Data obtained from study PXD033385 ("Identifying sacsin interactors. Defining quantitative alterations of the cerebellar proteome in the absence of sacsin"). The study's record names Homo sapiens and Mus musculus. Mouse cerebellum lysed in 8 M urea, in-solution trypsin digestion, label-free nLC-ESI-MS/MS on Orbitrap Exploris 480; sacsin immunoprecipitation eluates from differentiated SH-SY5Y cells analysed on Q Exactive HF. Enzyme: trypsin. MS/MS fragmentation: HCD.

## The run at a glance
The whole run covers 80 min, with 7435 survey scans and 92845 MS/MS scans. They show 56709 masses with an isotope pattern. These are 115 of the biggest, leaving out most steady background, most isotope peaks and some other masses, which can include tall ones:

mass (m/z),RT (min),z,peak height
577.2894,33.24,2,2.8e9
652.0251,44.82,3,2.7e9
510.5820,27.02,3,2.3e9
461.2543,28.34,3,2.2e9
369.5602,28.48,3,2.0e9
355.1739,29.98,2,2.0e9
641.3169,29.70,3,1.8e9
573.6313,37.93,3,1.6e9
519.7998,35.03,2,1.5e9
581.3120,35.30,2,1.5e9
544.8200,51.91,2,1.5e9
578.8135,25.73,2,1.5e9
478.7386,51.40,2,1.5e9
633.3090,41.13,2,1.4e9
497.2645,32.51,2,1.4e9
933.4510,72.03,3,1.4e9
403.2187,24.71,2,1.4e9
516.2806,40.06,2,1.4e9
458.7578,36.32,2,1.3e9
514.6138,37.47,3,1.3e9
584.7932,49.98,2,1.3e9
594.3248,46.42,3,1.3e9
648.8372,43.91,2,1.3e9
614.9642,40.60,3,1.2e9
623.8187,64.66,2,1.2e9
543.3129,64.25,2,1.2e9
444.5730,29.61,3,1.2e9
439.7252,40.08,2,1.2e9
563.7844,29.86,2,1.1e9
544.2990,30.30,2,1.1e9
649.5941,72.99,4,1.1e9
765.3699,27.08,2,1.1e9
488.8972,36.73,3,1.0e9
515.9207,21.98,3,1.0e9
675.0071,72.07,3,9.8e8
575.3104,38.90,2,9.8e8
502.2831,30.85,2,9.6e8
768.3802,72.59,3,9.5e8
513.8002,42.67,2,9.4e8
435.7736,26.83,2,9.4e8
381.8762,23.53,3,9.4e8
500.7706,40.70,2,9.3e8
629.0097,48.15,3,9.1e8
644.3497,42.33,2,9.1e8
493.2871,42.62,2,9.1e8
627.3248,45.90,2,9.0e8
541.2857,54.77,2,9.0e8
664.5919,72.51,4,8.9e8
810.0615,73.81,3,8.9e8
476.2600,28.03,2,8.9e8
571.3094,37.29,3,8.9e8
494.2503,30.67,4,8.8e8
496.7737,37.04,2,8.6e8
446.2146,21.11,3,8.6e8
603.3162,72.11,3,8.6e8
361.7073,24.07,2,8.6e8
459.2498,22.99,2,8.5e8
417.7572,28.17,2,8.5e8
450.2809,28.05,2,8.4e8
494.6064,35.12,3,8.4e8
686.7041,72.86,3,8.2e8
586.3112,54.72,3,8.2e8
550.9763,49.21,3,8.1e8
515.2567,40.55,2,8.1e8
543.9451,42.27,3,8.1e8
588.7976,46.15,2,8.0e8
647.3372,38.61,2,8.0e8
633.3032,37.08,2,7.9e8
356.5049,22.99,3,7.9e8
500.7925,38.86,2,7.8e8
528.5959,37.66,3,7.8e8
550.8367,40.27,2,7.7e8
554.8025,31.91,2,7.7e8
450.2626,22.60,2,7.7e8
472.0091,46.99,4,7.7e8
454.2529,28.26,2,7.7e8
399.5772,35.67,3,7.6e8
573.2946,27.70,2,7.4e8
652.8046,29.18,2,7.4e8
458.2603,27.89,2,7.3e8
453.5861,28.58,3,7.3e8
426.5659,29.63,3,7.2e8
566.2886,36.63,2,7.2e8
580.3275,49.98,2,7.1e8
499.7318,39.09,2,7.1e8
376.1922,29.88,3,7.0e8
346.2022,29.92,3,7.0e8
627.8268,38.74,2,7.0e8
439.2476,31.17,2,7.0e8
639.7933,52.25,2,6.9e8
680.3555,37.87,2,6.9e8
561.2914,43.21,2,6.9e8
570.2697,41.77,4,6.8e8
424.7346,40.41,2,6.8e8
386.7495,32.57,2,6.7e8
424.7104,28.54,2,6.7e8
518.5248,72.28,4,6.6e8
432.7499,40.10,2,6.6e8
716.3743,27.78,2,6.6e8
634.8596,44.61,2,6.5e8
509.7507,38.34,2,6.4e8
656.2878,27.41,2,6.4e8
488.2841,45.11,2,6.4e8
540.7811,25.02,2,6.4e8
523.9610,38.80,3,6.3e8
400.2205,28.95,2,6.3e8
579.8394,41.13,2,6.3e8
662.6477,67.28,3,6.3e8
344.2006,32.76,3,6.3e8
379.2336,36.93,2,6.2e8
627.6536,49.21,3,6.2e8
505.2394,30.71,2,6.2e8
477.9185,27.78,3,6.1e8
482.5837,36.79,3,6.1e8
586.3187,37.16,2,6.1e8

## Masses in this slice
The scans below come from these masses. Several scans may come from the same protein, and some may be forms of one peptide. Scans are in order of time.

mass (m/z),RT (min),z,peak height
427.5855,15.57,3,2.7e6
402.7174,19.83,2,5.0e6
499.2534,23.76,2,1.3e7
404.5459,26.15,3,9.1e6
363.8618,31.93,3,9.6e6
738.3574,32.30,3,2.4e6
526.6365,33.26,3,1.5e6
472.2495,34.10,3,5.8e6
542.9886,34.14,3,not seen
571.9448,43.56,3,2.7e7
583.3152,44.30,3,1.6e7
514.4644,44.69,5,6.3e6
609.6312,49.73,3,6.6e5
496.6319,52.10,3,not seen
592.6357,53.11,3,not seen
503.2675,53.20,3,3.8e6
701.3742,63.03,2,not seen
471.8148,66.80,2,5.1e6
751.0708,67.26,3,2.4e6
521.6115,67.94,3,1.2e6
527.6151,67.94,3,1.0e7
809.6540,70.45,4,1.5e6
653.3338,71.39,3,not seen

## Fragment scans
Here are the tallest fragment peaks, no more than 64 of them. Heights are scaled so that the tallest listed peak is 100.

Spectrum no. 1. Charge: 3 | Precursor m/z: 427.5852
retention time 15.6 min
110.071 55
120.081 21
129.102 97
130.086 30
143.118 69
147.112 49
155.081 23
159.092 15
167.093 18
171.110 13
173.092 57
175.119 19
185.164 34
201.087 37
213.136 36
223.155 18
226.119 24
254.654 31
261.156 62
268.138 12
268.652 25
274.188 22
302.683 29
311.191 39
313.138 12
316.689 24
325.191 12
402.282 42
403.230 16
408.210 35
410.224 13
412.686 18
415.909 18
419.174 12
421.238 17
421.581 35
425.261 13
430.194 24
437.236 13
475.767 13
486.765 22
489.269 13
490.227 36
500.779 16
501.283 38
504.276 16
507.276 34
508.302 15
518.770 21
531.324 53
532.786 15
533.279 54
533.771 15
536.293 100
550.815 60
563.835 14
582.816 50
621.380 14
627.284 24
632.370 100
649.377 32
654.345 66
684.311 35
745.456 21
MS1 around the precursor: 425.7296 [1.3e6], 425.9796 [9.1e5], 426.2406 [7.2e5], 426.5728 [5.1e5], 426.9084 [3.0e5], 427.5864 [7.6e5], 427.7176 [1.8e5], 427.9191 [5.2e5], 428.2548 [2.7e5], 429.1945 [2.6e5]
Interpreted peaks: 147.112 (y1), 402.282 (y3), 531.324 (y4), 632.370 (y5), 316.689 (y5++), 745.456 (y6), 563.835 (y9++), 155.081 (b2), 536.293 (b5), 268.652 (b5++), 649.377 (b6), 325.191 (b6++), 129.102 (y1-H2O), 130.086 (y1-NH3), 621.380 (a6), 421.581 (precursor-H2O+++)
Peptide: GPRPQLTEVRK (99%)
Source protein: Tetratricopeptide repeat protein 7B (Ttc7b, E9Q6P5)

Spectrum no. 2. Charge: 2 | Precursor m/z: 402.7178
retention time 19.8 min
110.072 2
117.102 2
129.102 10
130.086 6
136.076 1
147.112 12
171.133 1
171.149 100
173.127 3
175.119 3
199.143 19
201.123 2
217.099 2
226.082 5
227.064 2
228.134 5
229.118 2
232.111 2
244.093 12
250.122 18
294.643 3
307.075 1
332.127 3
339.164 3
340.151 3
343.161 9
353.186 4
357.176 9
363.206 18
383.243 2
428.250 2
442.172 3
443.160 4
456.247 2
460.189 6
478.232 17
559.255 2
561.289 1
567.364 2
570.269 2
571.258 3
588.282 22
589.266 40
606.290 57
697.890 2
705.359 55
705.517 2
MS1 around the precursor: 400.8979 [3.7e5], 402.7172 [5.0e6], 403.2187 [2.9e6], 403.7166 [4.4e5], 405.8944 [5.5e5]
Interpreted peaks: 147.112 (y1), 250.122 (y2), 363.206 (y3), 478.232 (y4), 606.290 (y5), 705.359 (y6), 353.186 (y6++), 199.143 (b2), 129.102 (y1-H2O), 130.086 (y1-NH3), 232.111 (y2-H2O), 588.282 (y5-H2O), 589.266 (y5-NH3), 294.643 (y5-H2O++), 171.149 (a2), 201.123 (internal DL-CO), 217.099 (internal LC), 228.134 (internal VQ), 229.118 (internal DL), 244.093 (internal QD), 332.127 (internal DLC), 343.161 (internal VQD), 357.176 (internal QDL), 456.247 (internal VQDL), 460.189 (internal QDLC)
Peptide: VVQDLCK (99%)
Source protein: Electron transfer flavoprotein subunit alpha, mitochondrial (Etfa, Q99LC5)

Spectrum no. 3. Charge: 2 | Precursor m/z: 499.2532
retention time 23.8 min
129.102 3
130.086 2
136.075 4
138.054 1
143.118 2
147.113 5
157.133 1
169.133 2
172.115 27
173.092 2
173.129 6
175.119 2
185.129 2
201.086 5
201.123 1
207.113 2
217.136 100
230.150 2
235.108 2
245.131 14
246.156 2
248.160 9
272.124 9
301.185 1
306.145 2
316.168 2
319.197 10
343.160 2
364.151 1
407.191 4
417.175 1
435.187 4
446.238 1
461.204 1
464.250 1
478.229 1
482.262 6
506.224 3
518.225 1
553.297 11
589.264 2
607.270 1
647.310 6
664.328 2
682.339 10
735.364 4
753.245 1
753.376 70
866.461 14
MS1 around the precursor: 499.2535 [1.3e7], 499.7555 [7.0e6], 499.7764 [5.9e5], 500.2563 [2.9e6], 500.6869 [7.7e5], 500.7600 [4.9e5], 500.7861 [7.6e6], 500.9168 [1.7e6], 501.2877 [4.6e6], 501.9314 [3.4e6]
Interpreted peaks: 147.113 (y1), 248.160 (y2), 319.197 (y3), 482.262 (y4), 553.297 (y5), 682.339 (y6), 753.376 (y7), 866.461 (y8), 245.131 (b2), 316.168 (b3), 129.102 (y1-H2O), 130.086 (y1-NH3), 230.150 (y2-H2O), 301.185 (y3-H2O), 464.250 (y4-H2O), 664.328 (y6-H2O), 735.364 (y7-H2O), 217.136 (a2), 157.133 (internal IA-CO), 173.092 (internal AT), 185.129 (internal IA), 201.086 (internal AE), 207.113 (internal AY-CO), 235.108 (internal AY), 272.124 (internal AEA), 306.145 (internal AYA), 364.151 (internal EAY), 407.191 (internal AYAT), 435.187 (internal AEAY), 136.075 (immonium Y)
Peptide: MIAEAYATK (99%)
Source protein: Tetratricopeptide repeat protein 7B (Ttc7b, E9Q6P5)

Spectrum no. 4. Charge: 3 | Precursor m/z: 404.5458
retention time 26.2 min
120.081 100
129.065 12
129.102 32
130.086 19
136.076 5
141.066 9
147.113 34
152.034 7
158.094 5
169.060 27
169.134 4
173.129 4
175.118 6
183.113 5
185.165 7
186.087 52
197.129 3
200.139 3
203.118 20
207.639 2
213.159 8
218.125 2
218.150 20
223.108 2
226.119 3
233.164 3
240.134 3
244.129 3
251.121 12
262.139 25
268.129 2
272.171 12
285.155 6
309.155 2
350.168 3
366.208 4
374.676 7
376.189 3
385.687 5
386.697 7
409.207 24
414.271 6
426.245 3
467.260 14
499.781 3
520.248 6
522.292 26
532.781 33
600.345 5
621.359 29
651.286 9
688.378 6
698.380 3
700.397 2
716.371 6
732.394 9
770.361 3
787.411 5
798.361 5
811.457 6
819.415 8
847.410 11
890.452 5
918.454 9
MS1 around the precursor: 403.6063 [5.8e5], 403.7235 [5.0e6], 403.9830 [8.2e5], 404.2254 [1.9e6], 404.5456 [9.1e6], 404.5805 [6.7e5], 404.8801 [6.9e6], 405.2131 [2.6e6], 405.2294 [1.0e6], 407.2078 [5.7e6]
Interpreted peaks: 147.113 (y1), 218.150 (y2), 414.271 (y4), 207.639 (y4++), 467.260 (y8++), 532.781 (y9++), 798.361 (b6), 129.102 (y1-H2O), 130.086 (y1-NH3), 200.139 (y2-H2O), 251.121 (a2), 770.361 (a6), 520.248 (internal ERYA), 120.081 (immonium F), 136.076 (immonium Y)
Peptide: FMERYAPVAK (99%)
Source protein: Succinate dehydrogenase [ubiquinone] flavoprotein subunit, mitochondrial (Sdha, Q8K2B3)
Apparently also in the isolation window: GQVLFDK, charge 2, m/z 403.72; its peaks: 186.087 (b2), 262.139 (y2), 285.155 (b3), 409.207 (y3), 522.292 (y4), 621.359 (y5)

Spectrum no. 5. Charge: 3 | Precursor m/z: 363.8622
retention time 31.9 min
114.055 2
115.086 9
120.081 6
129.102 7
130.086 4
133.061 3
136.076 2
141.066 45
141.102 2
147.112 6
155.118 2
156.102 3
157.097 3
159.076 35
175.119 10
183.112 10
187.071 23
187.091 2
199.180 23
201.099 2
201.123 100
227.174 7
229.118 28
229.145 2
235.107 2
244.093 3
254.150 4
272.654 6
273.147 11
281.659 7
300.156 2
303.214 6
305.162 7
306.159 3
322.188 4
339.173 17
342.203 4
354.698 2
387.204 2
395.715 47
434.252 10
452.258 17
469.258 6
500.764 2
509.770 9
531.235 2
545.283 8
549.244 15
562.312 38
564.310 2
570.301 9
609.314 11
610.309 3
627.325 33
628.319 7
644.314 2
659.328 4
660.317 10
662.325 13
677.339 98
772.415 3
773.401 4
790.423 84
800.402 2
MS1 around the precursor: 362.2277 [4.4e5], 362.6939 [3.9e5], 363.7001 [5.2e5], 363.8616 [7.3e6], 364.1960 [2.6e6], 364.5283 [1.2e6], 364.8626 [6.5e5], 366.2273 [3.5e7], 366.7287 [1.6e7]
Interpreted peaks: 147.112 (y1), 303.214 (y2), 434.252 (y3), 562.312 (y4), 281.659 (y4++), 677.339 (y5), 339.173 (y5++), 790.423 (y6), 395.715 (y6++), 452.258 (y7++), 509.770 (y8++), 187.071 (b2), 300.156 (b3), 129.102 (y1-H2O), 130.086 (y1-NH3), 545.283 (y4-NH3), 273.147 (y4-NH3++), 659.328 (y5-H2O), 660.317 (y5-NH3), 772.415 (y6-H2O), 773.401 (y6-NH3), 387.204 (y6-NH3++), 500.764 (y8-H2O++), 159.076 (a2), 199.180 (internal IL-CO), 201.123 (internal DI-CO), 227.174 (internal IL), 229.118 (internal DI), 244.093 (internal DQ), 342.203 (internal DIL), 531.235 (internal DQMR)
Peptide: ADILDQMRK (99%)
Source protein: Aspartoacylase (Aspa, Q8R3P0)

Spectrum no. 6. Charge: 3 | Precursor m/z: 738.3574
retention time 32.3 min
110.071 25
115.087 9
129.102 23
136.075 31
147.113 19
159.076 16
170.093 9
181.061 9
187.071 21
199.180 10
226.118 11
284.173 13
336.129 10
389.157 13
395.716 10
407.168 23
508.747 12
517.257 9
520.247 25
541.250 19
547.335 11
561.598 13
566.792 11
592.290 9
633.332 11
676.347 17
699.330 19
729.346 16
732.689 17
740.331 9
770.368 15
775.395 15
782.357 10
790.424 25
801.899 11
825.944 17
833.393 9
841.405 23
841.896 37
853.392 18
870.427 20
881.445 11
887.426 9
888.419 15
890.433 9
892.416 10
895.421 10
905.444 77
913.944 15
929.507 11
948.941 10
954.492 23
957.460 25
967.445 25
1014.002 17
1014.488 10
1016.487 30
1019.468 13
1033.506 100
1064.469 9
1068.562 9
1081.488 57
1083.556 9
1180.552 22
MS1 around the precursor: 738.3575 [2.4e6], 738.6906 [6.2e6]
Interpreted peaks: 147.113 (y1), 547.335 (y4), 790.424 (y6), 395.716 (y6++), 905.444 (y7), 1033.506 (y8), 517.257 (y8++), 566.792 (y9++), 801.899 (y13++), 870.427 (y14++), 913.944 (y15++), 957.460 (y16++), 1014.002 (y17++), 187.071 (b2), 967.445 (b9), 1081.488 (b10), 541.250 (b10++), 1180.552 (b11), 129.102 (y1-H2O), 888.419 (y7-NH3), 1016.487 (y8-NH3), 508.747 (y8-NH3++), 948.941 (y16-NH3++), 1064.469 (b10-NH3), 159.076 (a2), 732.689 (precursor-NH3+++), 110.071 (immonium H)
Peptide: GEISSHELNNVQDNEMLRK (99%)
Source protein: Sodium/hydrogen exchanger 6 (Slc9a6, A1L3P4)

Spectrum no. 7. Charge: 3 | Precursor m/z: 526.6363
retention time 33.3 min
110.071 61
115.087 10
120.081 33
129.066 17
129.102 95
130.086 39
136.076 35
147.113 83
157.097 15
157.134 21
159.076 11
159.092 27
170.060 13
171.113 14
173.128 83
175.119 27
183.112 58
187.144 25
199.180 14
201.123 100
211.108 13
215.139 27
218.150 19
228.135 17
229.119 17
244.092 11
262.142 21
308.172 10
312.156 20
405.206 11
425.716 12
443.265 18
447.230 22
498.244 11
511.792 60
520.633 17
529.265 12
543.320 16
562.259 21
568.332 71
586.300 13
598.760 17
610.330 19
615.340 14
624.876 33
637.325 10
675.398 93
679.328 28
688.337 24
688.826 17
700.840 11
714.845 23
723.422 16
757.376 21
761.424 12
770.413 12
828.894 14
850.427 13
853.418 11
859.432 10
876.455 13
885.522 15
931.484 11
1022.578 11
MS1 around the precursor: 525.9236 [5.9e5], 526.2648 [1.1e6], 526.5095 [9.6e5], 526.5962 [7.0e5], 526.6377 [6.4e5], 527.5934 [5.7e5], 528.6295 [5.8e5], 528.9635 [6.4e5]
Interpreted peaks: 147.113 (y1), 262.142 (y2), 543.320 (y5), 885.522 (y8), 443.265 (y8++), 1022.578 (y9), 511.792 (y9++), 568.332 (y10++), 624.876 (y11++), 675.398 (y12++), 229.119 (b2), 129.102 (y1-H2O), 130.086 (y1-NH3), 211.108 (b2-H2O), 312.156 (b3-H2O), 201.123 (a2), 520.633 (precursor-H2O+++), 187.144 (internal TL-CO), 215.139 (internal TL), 110.071 (immonium H)
Peptide: EVTLIHSRVPLADK (99%)
Source protein: Ferroptosis suppressor protein 1 (Aifm2, Q8BUE4)

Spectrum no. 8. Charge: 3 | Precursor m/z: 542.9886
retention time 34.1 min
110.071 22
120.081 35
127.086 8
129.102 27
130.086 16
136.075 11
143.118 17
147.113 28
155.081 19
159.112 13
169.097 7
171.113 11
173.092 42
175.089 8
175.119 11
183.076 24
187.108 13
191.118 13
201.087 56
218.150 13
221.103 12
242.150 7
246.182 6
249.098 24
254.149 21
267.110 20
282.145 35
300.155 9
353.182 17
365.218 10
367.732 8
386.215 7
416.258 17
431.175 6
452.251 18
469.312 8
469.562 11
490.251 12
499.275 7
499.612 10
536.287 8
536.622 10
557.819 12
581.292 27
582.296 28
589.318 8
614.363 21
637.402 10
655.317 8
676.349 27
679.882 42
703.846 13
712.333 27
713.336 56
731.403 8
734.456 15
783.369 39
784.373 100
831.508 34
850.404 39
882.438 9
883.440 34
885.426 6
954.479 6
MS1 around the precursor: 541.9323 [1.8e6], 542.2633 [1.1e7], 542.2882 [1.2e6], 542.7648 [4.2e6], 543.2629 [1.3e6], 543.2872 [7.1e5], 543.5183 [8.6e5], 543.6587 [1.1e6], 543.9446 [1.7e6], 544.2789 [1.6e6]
Interpreted peaks: 147.113 (y1), 469.312 (y4), 637.402 (y6), 734.456 (y7), 367.732 (y7++), 831.508 (y8), 416.258 (y8++), 187.108 (b2), 129.102 (y1-H2O), 130.086 (y1-NH3), 169.097 (b2-H2O), 159.112 (a2)
Peptide: VSTLGPLQPPPAPPKK (90%)
Source protein: Liprin-alpha 4 (Ppfia4, B8QI36)
Apparently also in the isolation window: EAVAMESFAK, charge 2, m/z 541.76; its peaks: 201.087 (b2), 218.150 (y2), 300.155 (b3), 365.218 (y3), 452.251 (y4), 581.292 (y5), 712.333 (y6), 783.369 (y7), 882.438 (y8)

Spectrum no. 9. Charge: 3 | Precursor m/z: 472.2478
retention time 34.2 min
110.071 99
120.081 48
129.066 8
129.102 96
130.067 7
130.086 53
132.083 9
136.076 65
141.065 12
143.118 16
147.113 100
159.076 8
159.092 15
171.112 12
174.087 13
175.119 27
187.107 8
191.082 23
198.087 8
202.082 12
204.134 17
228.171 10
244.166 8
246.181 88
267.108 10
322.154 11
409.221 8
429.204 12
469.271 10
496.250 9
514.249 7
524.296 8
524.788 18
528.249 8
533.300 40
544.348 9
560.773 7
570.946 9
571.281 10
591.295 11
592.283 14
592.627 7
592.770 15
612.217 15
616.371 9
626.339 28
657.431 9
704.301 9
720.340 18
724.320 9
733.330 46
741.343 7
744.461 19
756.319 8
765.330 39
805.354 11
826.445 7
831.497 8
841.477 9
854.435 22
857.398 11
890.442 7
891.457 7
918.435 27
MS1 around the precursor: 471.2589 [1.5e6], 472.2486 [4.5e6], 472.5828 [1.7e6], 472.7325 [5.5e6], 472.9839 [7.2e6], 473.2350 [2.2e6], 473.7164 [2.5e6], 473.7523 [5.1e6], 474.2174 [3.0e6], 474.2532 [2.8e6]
Interpreted peaks: 175.119 (y1), 469.271 (y7++), 533.300 (y8++), 626.339 (y9++), 591.295 (b4), 524.296 (y8-H2O++), 524.788 (y8-NH3++), 322.154 (a2), 110.071 (immonium H), 136.076 (immonium Y), 159.092 (immonium W)
Peptide: YWQIQLDRHR (98%)
Source protein: Regulator of G-protein signaling 7 (Rgs7, O54829)

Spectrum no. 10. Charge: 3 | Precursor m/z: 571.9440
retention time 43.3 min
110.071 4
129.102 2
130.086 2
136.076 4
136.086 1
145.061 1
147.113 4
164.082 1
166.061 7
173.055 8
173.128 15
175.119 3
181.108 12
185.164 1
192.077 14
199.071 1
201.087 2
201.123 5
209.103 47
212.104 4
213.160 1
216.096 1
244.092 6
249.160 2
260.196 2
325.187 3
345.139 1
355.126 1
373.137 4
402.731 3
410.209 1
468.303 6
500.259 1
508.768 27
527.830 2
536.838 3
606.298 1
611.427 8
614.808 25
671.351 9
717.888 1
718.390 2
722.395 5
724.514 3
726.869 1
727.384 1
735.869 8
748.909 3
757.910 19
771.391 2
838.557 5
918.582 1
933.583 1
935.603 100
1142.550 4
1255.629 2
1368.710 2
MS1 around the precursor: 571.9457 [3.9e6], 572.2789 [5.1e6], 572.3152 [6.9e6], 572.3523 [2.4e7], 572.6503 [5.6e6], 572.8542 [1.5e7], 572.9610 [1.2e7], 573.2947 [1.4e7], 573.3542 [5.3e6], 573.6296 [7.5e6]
Interpreted peaks: 175.119 (y1), 402.731 (y7++), 508.768 (y9++), 614.808 (y11++), 671.351 (y12++), 735.869 (y13++), 771.391 (y14++), 173.055 (b2), 244.092 (b3), 373.137 (b4), 500.259 (y9-NH3++), 606.298 (y11-NH3++), 726.869 (y13-H2O++), 355.126 (b4-H2O), 145.061 (a2), 216.096 (a3), 345.139 (a4)
Peptide: DGAELPDPDRMVVSGR (90%)
Source protein: Cell adhesion molecule 2 (Cadm2, Q8BLQ9)

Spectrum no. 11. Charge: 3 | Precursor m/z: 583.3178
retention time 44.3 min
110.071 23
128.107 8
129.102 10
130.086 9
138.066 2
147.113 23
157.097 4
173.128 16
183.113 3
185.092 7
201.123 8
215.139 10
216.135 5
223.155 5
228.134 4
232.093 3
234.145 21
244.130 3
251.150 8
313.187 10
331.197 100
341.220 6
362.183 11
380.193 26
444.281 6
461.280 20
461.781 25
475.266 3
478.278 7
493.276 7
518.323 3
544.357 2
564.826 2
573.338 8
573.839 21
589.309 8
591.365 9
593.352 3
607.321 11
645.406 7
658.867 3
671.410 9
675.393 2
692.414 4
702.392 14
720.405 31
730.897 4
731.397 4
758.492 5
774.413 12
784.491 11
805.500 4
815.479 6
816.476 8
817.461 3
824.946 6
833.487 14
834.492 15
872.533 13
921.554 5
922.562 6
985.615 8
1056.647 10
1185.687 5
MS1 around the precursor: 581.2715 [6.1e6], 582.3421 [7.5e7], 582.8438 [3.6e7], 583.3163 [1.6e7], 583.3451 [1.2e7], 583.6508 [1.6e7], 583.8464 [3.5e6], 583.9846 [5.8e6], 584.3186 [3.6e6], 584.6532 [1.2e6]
Interpreted peaks: 147.113 (y1), 544.357 (y4), 645.406 (y5), 758.492 (y6), 872.533 (y7), 985.615 (y8), 1056.647 (y9), 1185.687 (y10), 593.352 (y10++), 658.867 (y11++), 702.392 (y12++), 730.897 (y13++), 774.413 (y14++), 824.946 (y15++), 201.123 (b2), 129.102 (y1-H2O), 130.086 (y1-NH3), 183.113 (b2-H2O), 173.128 (a2), 232.093 (internal SGS), 341.220 (internal LNL), 731.397 (y13++ M+1)
Peptide: VTSGSMEALNLTQLRK (99%)
Source protein: Liprin-alpha 4 (Ppfia4, B8QI36)
Apparently also in the isolation window: ELHINLIPSK, charge 2, m/z 582.34; its peaks: 234.145 (y2), 331.197 (y3), 380.193 (b3), 444.281 (y4), 493.276 (b4), 607.321 (b5), 671.410 (y6), 720.405 (b6), 784.491 (y7), 833.487 (b7), 921.554 (y8)

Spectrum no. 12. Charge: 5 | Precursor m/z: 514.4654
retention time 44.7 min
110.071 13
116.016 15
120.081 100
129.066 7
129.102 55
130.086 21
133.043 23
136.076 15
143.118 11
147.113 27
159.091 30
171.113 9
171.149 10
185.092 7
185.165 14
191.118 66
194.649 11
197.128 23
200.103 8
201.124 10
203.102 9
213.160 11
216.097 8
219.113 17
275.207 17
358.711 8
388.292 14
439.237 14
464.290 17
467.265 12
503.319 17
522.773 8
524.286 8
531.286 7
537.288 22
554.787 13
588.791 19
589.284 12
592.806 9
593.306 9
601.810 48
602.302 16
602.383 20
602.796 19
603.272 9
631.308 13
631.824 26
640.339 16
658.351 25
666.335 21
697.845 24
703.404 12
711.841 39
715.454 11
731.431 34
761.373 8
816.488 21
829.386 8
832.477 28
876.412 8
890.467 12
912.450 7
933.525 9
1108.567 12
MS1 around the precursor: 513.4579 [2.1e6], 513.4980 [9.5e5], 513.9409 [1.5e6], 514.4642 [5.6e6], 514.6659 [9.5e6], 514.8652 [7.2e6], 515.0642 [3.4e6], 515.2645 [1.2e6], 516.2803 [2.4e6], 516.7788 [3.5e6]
Interpreted peaks: 147.113 (y1), 275.207 (y2), 388.292 (y3), 194.649 (y3++), 503.319 (y4), 602.383 (y5), 731.431 (y6), 832.477 (y7), 933.525 (y8), 467.265 (y8++), 524.286 (y9++), 219.113 (b2), 912.450 (b7), 1108.567 (b9), 554.787 (b9++), 631.824 (b11++), 711.841 (b12++), 761.373 (b13++), 129.102 (y1-H2O), 130.086 (y1-NH3), 191.118 (a2), 185.092 (internal TT-H2O), 197.128 (internal PV), 203.102 (internal TT), 216.097 (internal NT), 110.071 (immonium H), 120.081 (immonium F), 133.043 (immonium C(cam)), 159.091 (immonium W)
Peptide: AFWDVHRPVPGC(cam)VNTTEVDIKK (99%)
Source protein: Regulator of G-protein signaling 7 (Rgs7, O54829)

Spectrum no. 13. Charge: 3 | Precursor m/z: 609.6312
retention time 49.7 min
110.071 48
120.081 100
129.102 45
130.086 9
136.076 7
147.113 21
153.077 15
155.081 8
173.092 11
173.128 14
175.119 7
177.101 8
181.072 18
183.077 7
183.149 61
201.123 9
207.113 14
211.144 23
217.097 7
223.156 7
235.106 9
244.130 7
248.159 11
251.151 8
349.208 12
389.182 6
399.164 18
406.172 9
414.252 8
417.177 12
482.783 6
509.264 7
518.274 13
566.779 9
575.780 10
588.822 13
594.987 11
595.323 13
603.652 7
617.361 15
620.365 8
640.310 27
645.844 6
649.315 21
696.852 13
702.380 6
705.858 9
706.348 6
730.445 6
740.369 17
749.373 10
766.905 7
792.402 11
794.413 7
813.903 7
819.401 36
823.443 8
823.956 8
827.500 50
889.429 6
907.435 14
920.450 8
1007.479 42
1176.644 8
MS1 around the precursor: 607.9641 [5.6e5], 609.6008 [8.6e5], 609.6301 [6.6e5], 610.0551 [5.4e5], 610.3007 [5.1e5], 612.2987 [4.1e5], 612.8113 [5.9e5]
Interpreted peaks: 147.113 (y1), 248.159 (y2), 349.208 (y3), 620.365 (y6), 792.402 (y8), 907.435 (y9), 518.274 (y10++), 575.780 (y11++), 649.315 (y12++), 705.858 (y13++), 740.369 (y14++), 813.903 (y15++), 417.177 (b4), 920.450 (b8), 129.102 (y1-H2O), 130.086 (y1-NH3), 889.429 (y9-H2O), 509.264 (y10-H2O++), 566.779 (y11-H2O++), 640.310 (y12-H2O++), 696.852 (y13-H2O++), 183.077 (b2-H2O), 399.164 (b4-H2O), 173.092 (a2), 389.182 (a4), 120.081 (immonium F)
Peptide: EAFS(-h2o)LFDKDGDGTITTK (65%); or EAFSLFD(-h2o)KDGDGTITTK (15%)
Localization is not certain.
Source protein: Calmodulin-1 (Calm1, P0DP26)

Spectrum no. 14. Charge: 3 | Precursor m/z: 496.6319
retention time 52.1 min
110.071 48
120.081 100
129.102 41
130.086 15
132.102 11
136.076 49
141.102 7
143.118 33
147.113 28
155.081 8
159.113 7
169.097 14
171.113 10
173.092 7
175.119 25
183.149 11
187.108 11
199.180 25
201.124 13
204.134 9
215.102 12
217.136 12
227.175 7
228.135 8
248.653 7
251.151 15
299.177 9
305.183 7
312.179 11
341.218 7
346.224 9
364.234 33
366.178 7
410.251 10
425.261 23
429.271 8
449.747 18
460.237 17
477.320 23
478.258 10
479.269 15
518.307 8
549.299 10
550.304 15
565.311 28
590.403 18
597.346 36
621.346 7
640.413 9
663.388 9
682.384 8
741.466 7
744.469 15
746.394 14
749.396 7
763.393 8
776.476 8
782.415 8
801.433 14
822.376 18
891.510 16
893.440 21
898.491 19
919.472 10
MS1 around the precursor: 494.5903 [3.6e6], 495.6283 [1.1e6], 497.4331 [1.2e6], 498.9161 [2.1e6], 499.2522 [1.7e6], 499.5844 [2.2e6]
Interpreted peaks: 175.119 (y1), 312.179 (y2), 425.261 (y3), 248.653 (y4++), 597.346 (y5), 299.177 (y5++), 801.433 (y7), 898.491 (y8), 449.747 (y8++), 227.175 (b2), 364.234 (b3), 477.320 (b4), 590.403 (b5), 744.469 (b7), 479.269 (y4-NH3), 346.224 (b3-H2O), 199.180 (a2), 155.081 (internal PG), 173.092 (internal TA), 251.151 (internal IH), 110.071 (immonium H), 120.081 (immonium F)
Peptide: LIHLIPGFTALHR (99%)
Source protein: Kinase suppressor of Ras 2 (Ksr2, Q3UVC0)

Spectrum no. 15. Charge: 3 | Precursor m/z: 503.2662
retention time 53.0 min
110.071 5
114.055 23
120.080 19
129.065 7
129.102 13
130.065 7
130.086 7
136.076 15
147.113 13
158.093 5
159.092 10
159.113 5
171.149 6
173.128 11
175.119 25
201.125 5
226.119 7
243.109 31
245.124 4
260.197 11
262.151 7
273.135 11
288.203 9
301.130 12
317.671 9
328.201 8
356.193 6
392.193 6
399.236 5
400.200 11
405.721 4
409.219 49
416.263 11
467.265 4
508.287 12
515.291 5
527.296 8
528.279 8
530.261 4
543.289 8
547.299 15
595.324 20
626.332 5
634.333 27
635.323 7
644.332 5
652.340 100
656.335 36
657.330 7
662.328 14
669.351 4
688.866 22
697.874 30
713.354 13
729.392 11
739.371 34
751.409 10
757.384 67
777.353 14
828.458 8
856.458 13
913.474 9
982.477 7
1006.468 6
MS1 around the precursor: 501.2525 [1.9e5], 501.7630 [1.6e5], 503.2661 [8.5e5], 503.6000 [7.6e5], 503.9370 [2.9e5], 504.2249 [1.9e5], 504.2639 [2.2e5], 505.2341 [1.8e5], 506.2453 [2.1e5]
Interpreted peaks: 175.119 (y1), 262.151 (y2), 409.219 (y3), 508.287 (y4), 595.324 (y5), 652.340 (y6), 751.409 (y7), 697.874 (y13++), 114.055 (b1), 527.296 (b5), 656.335 (b6), 757.384 (b7), 856.458 (b8), 913.474 (b9), 158.093 (y1-NH3), 245.124 (y2-NH3), 392.193 (y3-NH3), 634.333 (y6-H2O), 317.671 (y6-H2O++), 688.866 (y13-H2O++), 739.371 (b7-H2O), 729.392 (a7), 828.458 (a8), 399.236 (internal RLE), 120.080 (immonium F)
Peptide: (ac)-AGSRLETVGSVFSR (99%)
Source protein: Small ribosomal subunit protein mS23 (Mrps23, Q8VE22)

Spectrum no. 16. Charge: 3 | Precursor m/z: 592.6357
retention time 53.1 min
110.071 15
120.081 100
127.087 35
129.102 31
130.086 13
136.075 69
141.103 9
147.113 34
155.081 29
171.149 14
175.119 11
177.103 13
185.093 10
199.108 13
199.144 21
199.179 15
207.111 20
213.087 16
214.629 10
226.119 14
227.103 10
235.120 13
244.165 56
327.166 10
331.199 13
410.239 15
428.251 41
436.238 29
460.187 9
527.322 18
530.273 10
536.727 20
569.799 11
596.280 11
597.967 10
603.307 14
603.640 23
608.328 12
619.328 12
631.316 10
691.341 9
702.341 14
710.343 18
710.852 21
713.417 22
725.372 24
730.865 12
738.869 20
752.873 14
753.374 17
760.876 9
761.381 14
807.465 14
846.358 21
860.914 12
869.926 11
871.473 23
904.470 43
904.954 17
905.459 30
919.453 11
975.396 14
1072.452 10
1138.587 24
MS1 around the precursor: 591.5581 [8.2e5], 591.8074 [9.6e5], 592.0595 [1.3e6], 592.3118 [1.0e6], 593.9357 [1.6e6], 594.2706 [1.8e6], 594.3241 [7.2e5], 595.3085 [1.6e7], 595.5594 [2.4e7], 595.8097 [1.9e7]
Interpreted peaks: 147.113 (y1), 904.470 (y8), 1138.587 (y10), 569.799 (y10++), 619.328 (y11++), 725.372 (y13++), 155.081 (b2), 226.119 (b3), 327.166 (b4), 129.102 (y1-H2O), 130.086 (y1-NH3), 127.087 (a2), 110.071 (immonium H), 120.081 (immonium F)
Peptide: GPATPDVPHPDDLIGFK (90%)
Source protein: Superkiller complex protein 2 (Skic2, Q6NZR5)

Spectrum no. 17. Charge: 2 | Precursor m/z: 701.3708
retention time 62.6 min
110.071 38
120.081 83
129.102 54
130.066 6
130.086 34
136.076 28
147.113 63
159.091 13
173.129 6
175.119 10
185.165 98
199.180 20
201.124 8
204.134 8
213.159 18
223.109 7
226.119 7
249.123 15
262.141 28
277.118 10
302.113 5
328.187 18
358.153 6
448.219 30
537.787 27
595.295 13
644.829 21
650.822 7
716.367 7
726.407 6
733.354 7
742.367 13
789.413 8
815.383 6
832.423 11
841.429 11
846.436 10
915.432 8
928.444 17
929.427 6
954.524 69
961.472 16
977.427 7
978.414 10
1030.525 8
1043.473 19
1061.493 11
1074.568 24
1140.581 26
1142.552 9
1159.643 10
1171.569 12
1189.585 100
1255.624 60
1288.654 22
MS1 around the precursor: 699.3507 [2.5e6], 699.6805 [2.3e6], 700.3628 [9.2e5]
Interpreted peaks: 147.113 (y1), 262.141 (y2), 448.219 (y3), 832.423 (y6), 961.472 (y7), 1074.568 (y8), 537.787 (y8++), 1189.585 (y9), 595.295 (y9++), 1288.654 (y10), 644.829 (y10++), 213.159 (b2), 328.187 (b3), 726.407 (b6), 954.524 (b8), 1255.624 (b10), 129.102 (y1-H2O), 130.086 (y1-NH3), 1171.569 (y9-H2O), 185.165 (a2), 302.113 (internal DW), 159.091 (immonium W)
Peptide: LVDLERLDWDK (99%)
Source protein: Glycogen phosphorylase, muscle form (Pygm, Q9WUB3)

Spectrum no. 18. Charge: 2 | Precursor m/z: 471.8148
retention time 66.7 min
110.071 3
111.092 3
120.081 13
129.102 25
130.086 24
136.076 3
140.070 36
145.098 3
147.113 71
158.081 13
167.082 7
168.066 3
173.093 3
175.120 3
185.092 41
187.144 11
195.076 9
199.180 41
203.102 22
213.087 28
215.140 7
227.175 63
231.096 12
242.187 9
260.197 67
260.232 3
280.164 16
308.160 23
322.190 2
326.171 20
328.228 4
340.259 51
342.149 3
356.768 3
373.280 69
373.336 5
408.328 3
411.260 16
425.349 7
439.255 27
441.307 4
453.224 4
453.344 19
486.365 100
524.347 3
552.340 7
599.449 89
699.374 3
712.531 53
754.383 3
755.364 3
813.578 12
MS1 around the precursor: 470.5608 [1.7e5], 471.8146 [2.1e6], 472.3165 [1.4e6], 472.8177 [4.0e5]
Interpreted peaks: 147.113 (y1), 260.197 (y2), 373.280 (y3), 486.365 (y4), 599.449 (y5), 712.531 (y6), 356.768 (y6++), 813.578 (y7), 231.096 (b2), 129.102 (y1-H2O), 130.086 (y1-NH3), 242.187 (y2-H2O), 213.087 (b2-H2O), 326.171 (b3-H2O), 439.255 (b4-H2O), 552.340 (b5-H2O), 203.102 (a2), 187.144 (internal TL-CO), 199.180 (internal LL-CO), 215.140 (internal TL), 227.175 (internal LL), 340.259 (internal LLL), 441.307 (internal TLLL), 453.344 (internal LLLL)
Peptide: ETLLLLLK (80%); or ETLILLLK (15%)
Leucine and isoleucine cannot be told apart here.
Source protein: von Willebrand factor A domain-containing protein 5A (Vwa5a, Q99KC8)

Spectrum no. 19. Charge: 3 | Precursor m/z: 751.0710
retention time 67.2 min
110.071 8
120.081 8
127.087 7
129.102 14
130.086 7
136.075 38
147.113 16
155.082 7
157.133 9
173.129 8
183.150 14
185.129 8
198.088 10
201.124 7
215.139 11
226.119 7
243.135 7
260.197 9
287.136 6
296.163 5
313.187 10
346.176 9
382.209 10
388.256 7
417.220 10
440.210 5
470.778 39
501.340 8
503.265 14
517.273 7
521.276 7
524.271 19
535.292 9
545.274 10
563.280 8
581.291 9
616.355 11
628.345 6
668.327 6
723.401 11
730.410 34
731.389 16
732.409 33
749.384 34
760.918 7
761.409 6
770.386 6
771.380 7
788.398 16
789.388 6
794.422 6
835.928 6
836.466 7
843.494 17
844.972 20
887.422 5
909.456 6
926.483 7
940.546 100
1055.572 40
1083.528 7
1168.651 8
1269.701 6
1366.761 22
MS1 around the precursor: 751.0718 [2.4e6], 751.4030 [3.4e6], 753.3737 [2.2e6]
Interpreted peaks: 147.113 (y1), 260.197 (y2), 388.256 (y3), 501.340 (y4), 730.410 (y6), 843.494 (y7), 940.546 (y8), 470.778 (y8++), 1055.572 (y9), 1168.651 (y10), 1269.701 (y11), 1366.761 (y12), 732.409 (y13++), 760.918 (y14++), 844.972 (y16++), 185.129 (b2), 313.187 (b3), 563.280 (b5), 788.398 (b8), 129.102 (y1-H2O), 130.086 (y1-NH3), 723.401 (y13-H2O++), 296.163 (b3-NH3), 382.209 (b4-H2O), 545.274 (b5-H2O), 770.386 (b8-H2O), 157.133 (a2), 535.292 (a5), 127.087 (internal GP-CO), 155.082 (internal GP), 215.139 (internal TL), 226.119 (internal PAG), 287.136 (internal AQS), 521.276 (internal PAGPPT), 524.271 (internal PPTLD), 136.075 (immonium Y)
Peptide: LAQSYPAGPPTLDPINDLQLK (99%)
Source protein: Superkiller complex protein 2 (Skic2, Q6NZR5)

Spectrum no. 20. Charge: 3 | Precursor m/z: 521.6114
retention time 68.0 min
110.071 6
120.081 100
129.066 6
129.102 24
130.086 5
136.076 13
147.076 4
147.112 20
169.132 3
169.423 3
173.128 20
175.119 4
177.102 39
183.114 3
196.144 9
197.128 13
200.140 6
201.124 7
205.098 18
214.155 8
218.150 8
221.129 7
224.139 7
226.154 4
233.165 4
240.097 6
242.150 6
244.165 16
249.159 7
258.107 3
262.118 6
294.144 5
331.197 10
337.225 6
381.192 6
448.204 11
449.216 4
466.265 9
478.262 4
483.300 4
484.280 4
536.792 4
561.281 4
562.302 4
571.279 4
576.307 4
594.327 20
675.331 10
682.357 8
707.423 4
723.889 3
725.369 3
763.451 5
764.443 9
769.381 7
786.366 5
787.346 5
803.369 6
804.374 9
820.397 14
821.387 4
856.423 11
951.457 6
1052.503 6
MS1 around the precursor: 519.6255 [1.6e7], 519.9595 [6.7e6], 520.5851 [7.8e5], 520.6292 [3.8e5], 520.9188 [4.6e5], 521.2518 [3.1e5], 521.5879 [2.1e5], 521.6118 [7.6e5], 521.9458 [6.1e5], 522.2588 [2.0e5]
Interpreted peaks: 147.112 (y1), 244.165 (y2), 331.197 (y3), 478.262 (y4), 682.357 (y6), 769.381 (y7), 856.423 (y8), 242.150 (b2), 466.265 (b4), 594.327 (b5), 129.102 (y1-H2O), 130.086 (y1-NH3), 226.154 (y2-H2O), 224.139 (b2-H2O), 337.225 (b3-H2O), 576.307 (b5-H2O), 214.155 (a2), 173.128 (internal LS-CO), 177.102 (internal GF-CO), 183.114 (internal LS-H2O), 201.124 (internal LS), 205.098 (internal GF), 240.097 (internal E(-h2o)Q), 120.081 (immonium F)
Peptide: QIIE(-h2o)QLSSGFFSPK (40%); or QIIEQLS(-h2o)SGFFSPK (35%)
Localization is not certain.
Source protein: Glycogen phosphorylase, muscle form (Pygm, Q9WUB3), if the peptide is right

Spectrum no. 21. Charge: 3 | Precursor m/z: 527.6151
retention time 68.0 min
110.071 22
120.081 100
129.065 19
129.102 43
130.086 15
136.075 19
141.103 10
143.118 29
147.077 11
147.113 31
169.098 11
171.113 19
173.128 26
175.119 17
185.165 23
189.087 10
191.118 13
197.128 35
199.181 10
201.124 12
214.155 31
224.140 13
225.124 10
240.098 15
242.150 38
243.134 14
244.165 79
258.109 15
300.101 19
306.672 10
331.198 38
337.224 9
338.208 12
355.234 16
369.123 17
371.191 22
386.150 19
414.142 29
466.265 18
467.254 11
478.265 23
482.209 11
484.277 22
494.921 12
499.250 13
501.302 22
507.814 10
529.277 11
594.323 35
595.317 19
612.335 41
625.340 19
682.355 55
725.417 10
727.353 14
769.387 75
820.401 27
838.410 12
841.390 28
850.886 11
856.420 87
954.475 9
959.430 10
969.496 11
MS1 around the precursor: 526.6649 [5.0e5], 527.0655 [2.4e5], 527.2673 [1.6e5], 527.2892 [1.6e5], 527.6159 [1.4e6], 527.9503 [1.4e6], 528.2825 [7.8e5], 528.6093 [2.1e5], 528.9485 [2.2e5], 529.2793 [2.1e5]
Interpreted peaks: 147.113 (y1), 244.165 (y2), 331.198 (y3), 478.265 (y4), 625.340 (y5), 682.355 (y6), 769.387 (y7), 856.420 (y8), 969.496 (y9), 242.150 (b2), 355.234 (b3), 484.277 (b4), 612.335 (b5), 725.417 (b6), 129.102 (y1-H2O), 130.086 (y1-NH3), 838.410 (y8-H2O), 224.140 (b2-H2O), 225.124 (b2-NH3), 337.224 (b3-H2O), 338.208 (b3-NH3), 466.265 (b4-H2O), 467.254 (b4-NH3), 594.323 (b5-H2O), 214.155 (a2), 173.128 (internal LS-CO), 201.124 (internal LS), 240.098 (internal EQ-H2O), 243.134 (internal IE), 258.109 (internal EQ), 371.191 (internal IEQ), 120.081 (immonium F)
Peptide: QIIEQLSSGFFSPK (99%)
Source protein: Glycogen phosphorylase, muscle form (Pygm, Q9WUB3)

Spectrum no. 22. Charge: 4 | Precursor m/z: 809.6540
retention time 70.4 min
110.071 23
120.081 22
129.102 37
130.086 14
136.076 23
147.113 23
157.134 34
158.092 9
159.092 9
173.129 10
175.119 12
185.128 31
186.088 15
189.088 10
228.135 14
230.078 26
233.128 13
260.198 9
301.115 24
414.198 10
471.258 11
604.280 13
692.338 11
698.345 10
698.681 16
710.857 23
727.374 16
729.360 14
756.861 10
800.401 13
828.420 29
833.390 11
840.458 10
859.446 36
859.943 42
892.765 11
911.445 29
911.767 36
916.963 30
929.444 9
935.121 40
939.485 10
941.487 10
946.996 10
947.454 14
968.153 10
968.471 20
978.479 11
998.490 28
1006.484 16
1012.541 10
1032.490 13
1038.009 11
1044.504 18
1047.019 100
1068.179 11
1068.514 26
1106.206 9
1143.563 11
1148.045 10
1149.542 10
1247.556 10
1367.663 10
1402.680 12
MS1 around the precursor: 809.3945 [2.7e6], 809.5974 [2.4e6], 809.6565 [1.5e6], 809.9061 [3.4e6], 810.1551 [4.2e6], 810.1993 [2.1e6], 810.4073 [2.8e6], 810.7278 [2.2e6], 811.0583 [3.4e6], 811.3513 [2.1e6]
Interpreted peaks: 175.119 (y1), 947.454 (y8), 710.857 (y12++), 859.446 (y15++), 916.963 (y16++), 998.490 (y17++), 1047.019 (y18++), 698.345 (y18+++), 1148.045 (y20++), 729.360 (b6), 828.420 (b7), 1012.541 (b9), 158.092 (y1-NH3), 929.444 (y8-H2O), 1402.680 (y12-H2O), 800.401 (y14-NH3++), 1038.009 (y18-H2O++), 136.076 (immonium Y), 159.092 (immonium W), 698.681 (y18+++ M+1), 859.943 (y15++ M+1)
Peptide: WVDTQVVLAMPYDTPVPGYRNNVVNTMR (90%)
Source protein: Glycogen phosphorylase, muscle form (Pygm, Q9WUB3)

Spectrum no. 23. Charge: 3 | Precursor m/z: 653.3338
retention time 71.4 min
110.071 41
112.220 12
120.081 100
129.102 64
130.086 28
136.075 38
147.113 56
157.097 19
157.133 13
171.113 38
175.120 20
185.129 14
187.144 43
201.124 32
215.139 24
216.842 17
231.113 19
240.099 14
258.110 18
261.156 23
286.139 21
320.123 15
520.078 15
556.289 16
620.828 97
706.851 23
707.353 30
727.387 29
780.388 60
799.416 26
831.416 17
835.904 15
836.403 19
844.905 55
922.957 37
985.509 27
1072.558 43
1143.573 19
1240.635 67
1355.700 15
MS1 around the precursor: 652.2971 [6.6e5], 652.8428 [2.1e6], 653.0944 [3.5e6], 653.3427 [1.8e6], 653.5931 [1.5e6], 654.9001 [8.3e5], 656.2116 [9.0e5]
Interpreted peaks: 147.113 (y1), 799.416 (y5), 1072.558 (y8), 1240.635 (y10), 620.828 (y10++), 706.851 (y12++), 780.388 (y13++), 844.905 (y14++), 922.957 (y16++), 171.113 (b2), 129.102 (y1-H2O), 130.086 (y1-NH3), 835.904 (y14-H2O++), 836.403 (y14-NH3++), 157.097 (internal GV), 286.139 (internal GVE), 320.123 (internal FGD), 120.081 (immonium F), 136.075 (immonium Y), 707.353 (y12++ M+1)
Peptide: LGVEFGDPASSVFRWYK (99%)
Source protein: 2',5'-phosphodiesterase 12 (Pde12, Q3TIU4)

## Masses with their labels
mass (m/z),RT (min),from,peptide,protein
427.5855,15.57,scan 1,GPRPQLTEVRK,Ttc7b
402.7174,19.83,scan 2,VVQDLCK,Etfa
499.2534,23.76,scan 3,MIAEAYATK,Ttc7b
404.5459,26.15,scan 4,FMERYAPVAK,Sdha
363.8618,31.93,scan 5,ADILDQMRK,Aspa
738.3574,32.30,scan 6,GEISSHELNNVQDNEMLRK,Slc9a6
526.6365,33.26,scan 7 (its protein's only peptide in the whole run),EVTLIHSRVPLADK,Aifm2 (rests on one peptide)
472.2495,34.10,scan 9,YWQIQLDRHR,Rgs7
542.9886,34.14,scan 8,VSTLGPLQPPPAPPKK,Ppfia4
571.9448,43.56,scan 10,DGAELPDPDRMVVSGR,Cadm2
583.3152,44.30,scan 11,VTSGSMEALNLTQLRK,Ppfia4
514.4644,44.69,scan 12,AFWDVHRPVPGC(cam)VNTTEVDIKK,Rgs7
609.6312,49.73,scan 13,EAFS(-h2o)LFDKDGDGTITTK (site uncertain),Calm1
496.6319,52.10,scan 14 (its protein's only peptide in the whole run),LIHLIPGFTALHR,Ksr2 (rests on one peptide)
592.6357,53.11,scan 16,GPATPDVPHPDDLIGFK,Skic2
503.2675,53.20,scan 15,(ac)-AGSRLETVGSVFSR,Mrps23
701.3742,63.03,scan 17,LVDLERLDWDK,Pygm
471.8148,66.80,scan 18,ETLLLLLK (I or L uncertain),Vwa5a
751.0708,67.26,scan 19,LAQSYPAGPPTLDPINDLQLK,Skic2
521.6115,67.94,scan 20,QIIE(-h2o)QLSSGFFSPK (only a guess),"Pygm, if the peptide is right"
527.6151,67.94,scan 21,QIIEQLSSGFFSPK,Pygm
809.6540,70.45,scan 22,WVDTQVVLAMPYDTPVPGYRNNVVNTMR,Pygm
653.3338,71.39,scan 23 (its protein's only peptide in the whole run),LGVEFGDPASSVFRWYK,Pde12 (rests on one peptide)

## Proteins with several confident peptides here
- Scans 1 and 3: 2 peptides of Tetratricopeptide repeat protein 7B (Ttc7b, E9Q6P5). These scans cover residues 70-80 and 140-148 of its 843 residues.
- Scans 8 and 11: 2 peptides of Liprin-alpha 4 (Ppfia4, B8QI36). These scans cover residues 609-624 and 1149-1164 of its 1187 residues.
- Scans 9 and 12: 2 peptides of Regulator of G-protein signaling 7 (Rgs7, O54829). These scans cover residues 195-216 and 264-273 of its 469 residues.
- Scans 16 and 19: 2 peptides of Superkiller complex protein 2 (Skic2, Q6NZR5). These scans cover residues 887-903 and 969-989 of its 1244 residues.
- Scans 17, 21 and 22: 3 peptides of Glycogen phosphorylase, muscle form (Pygm, Q9WUB3). These scans cover residues 216-243, 354-364 and 741-754 of its 842 residues. Scan 20 may belong here too.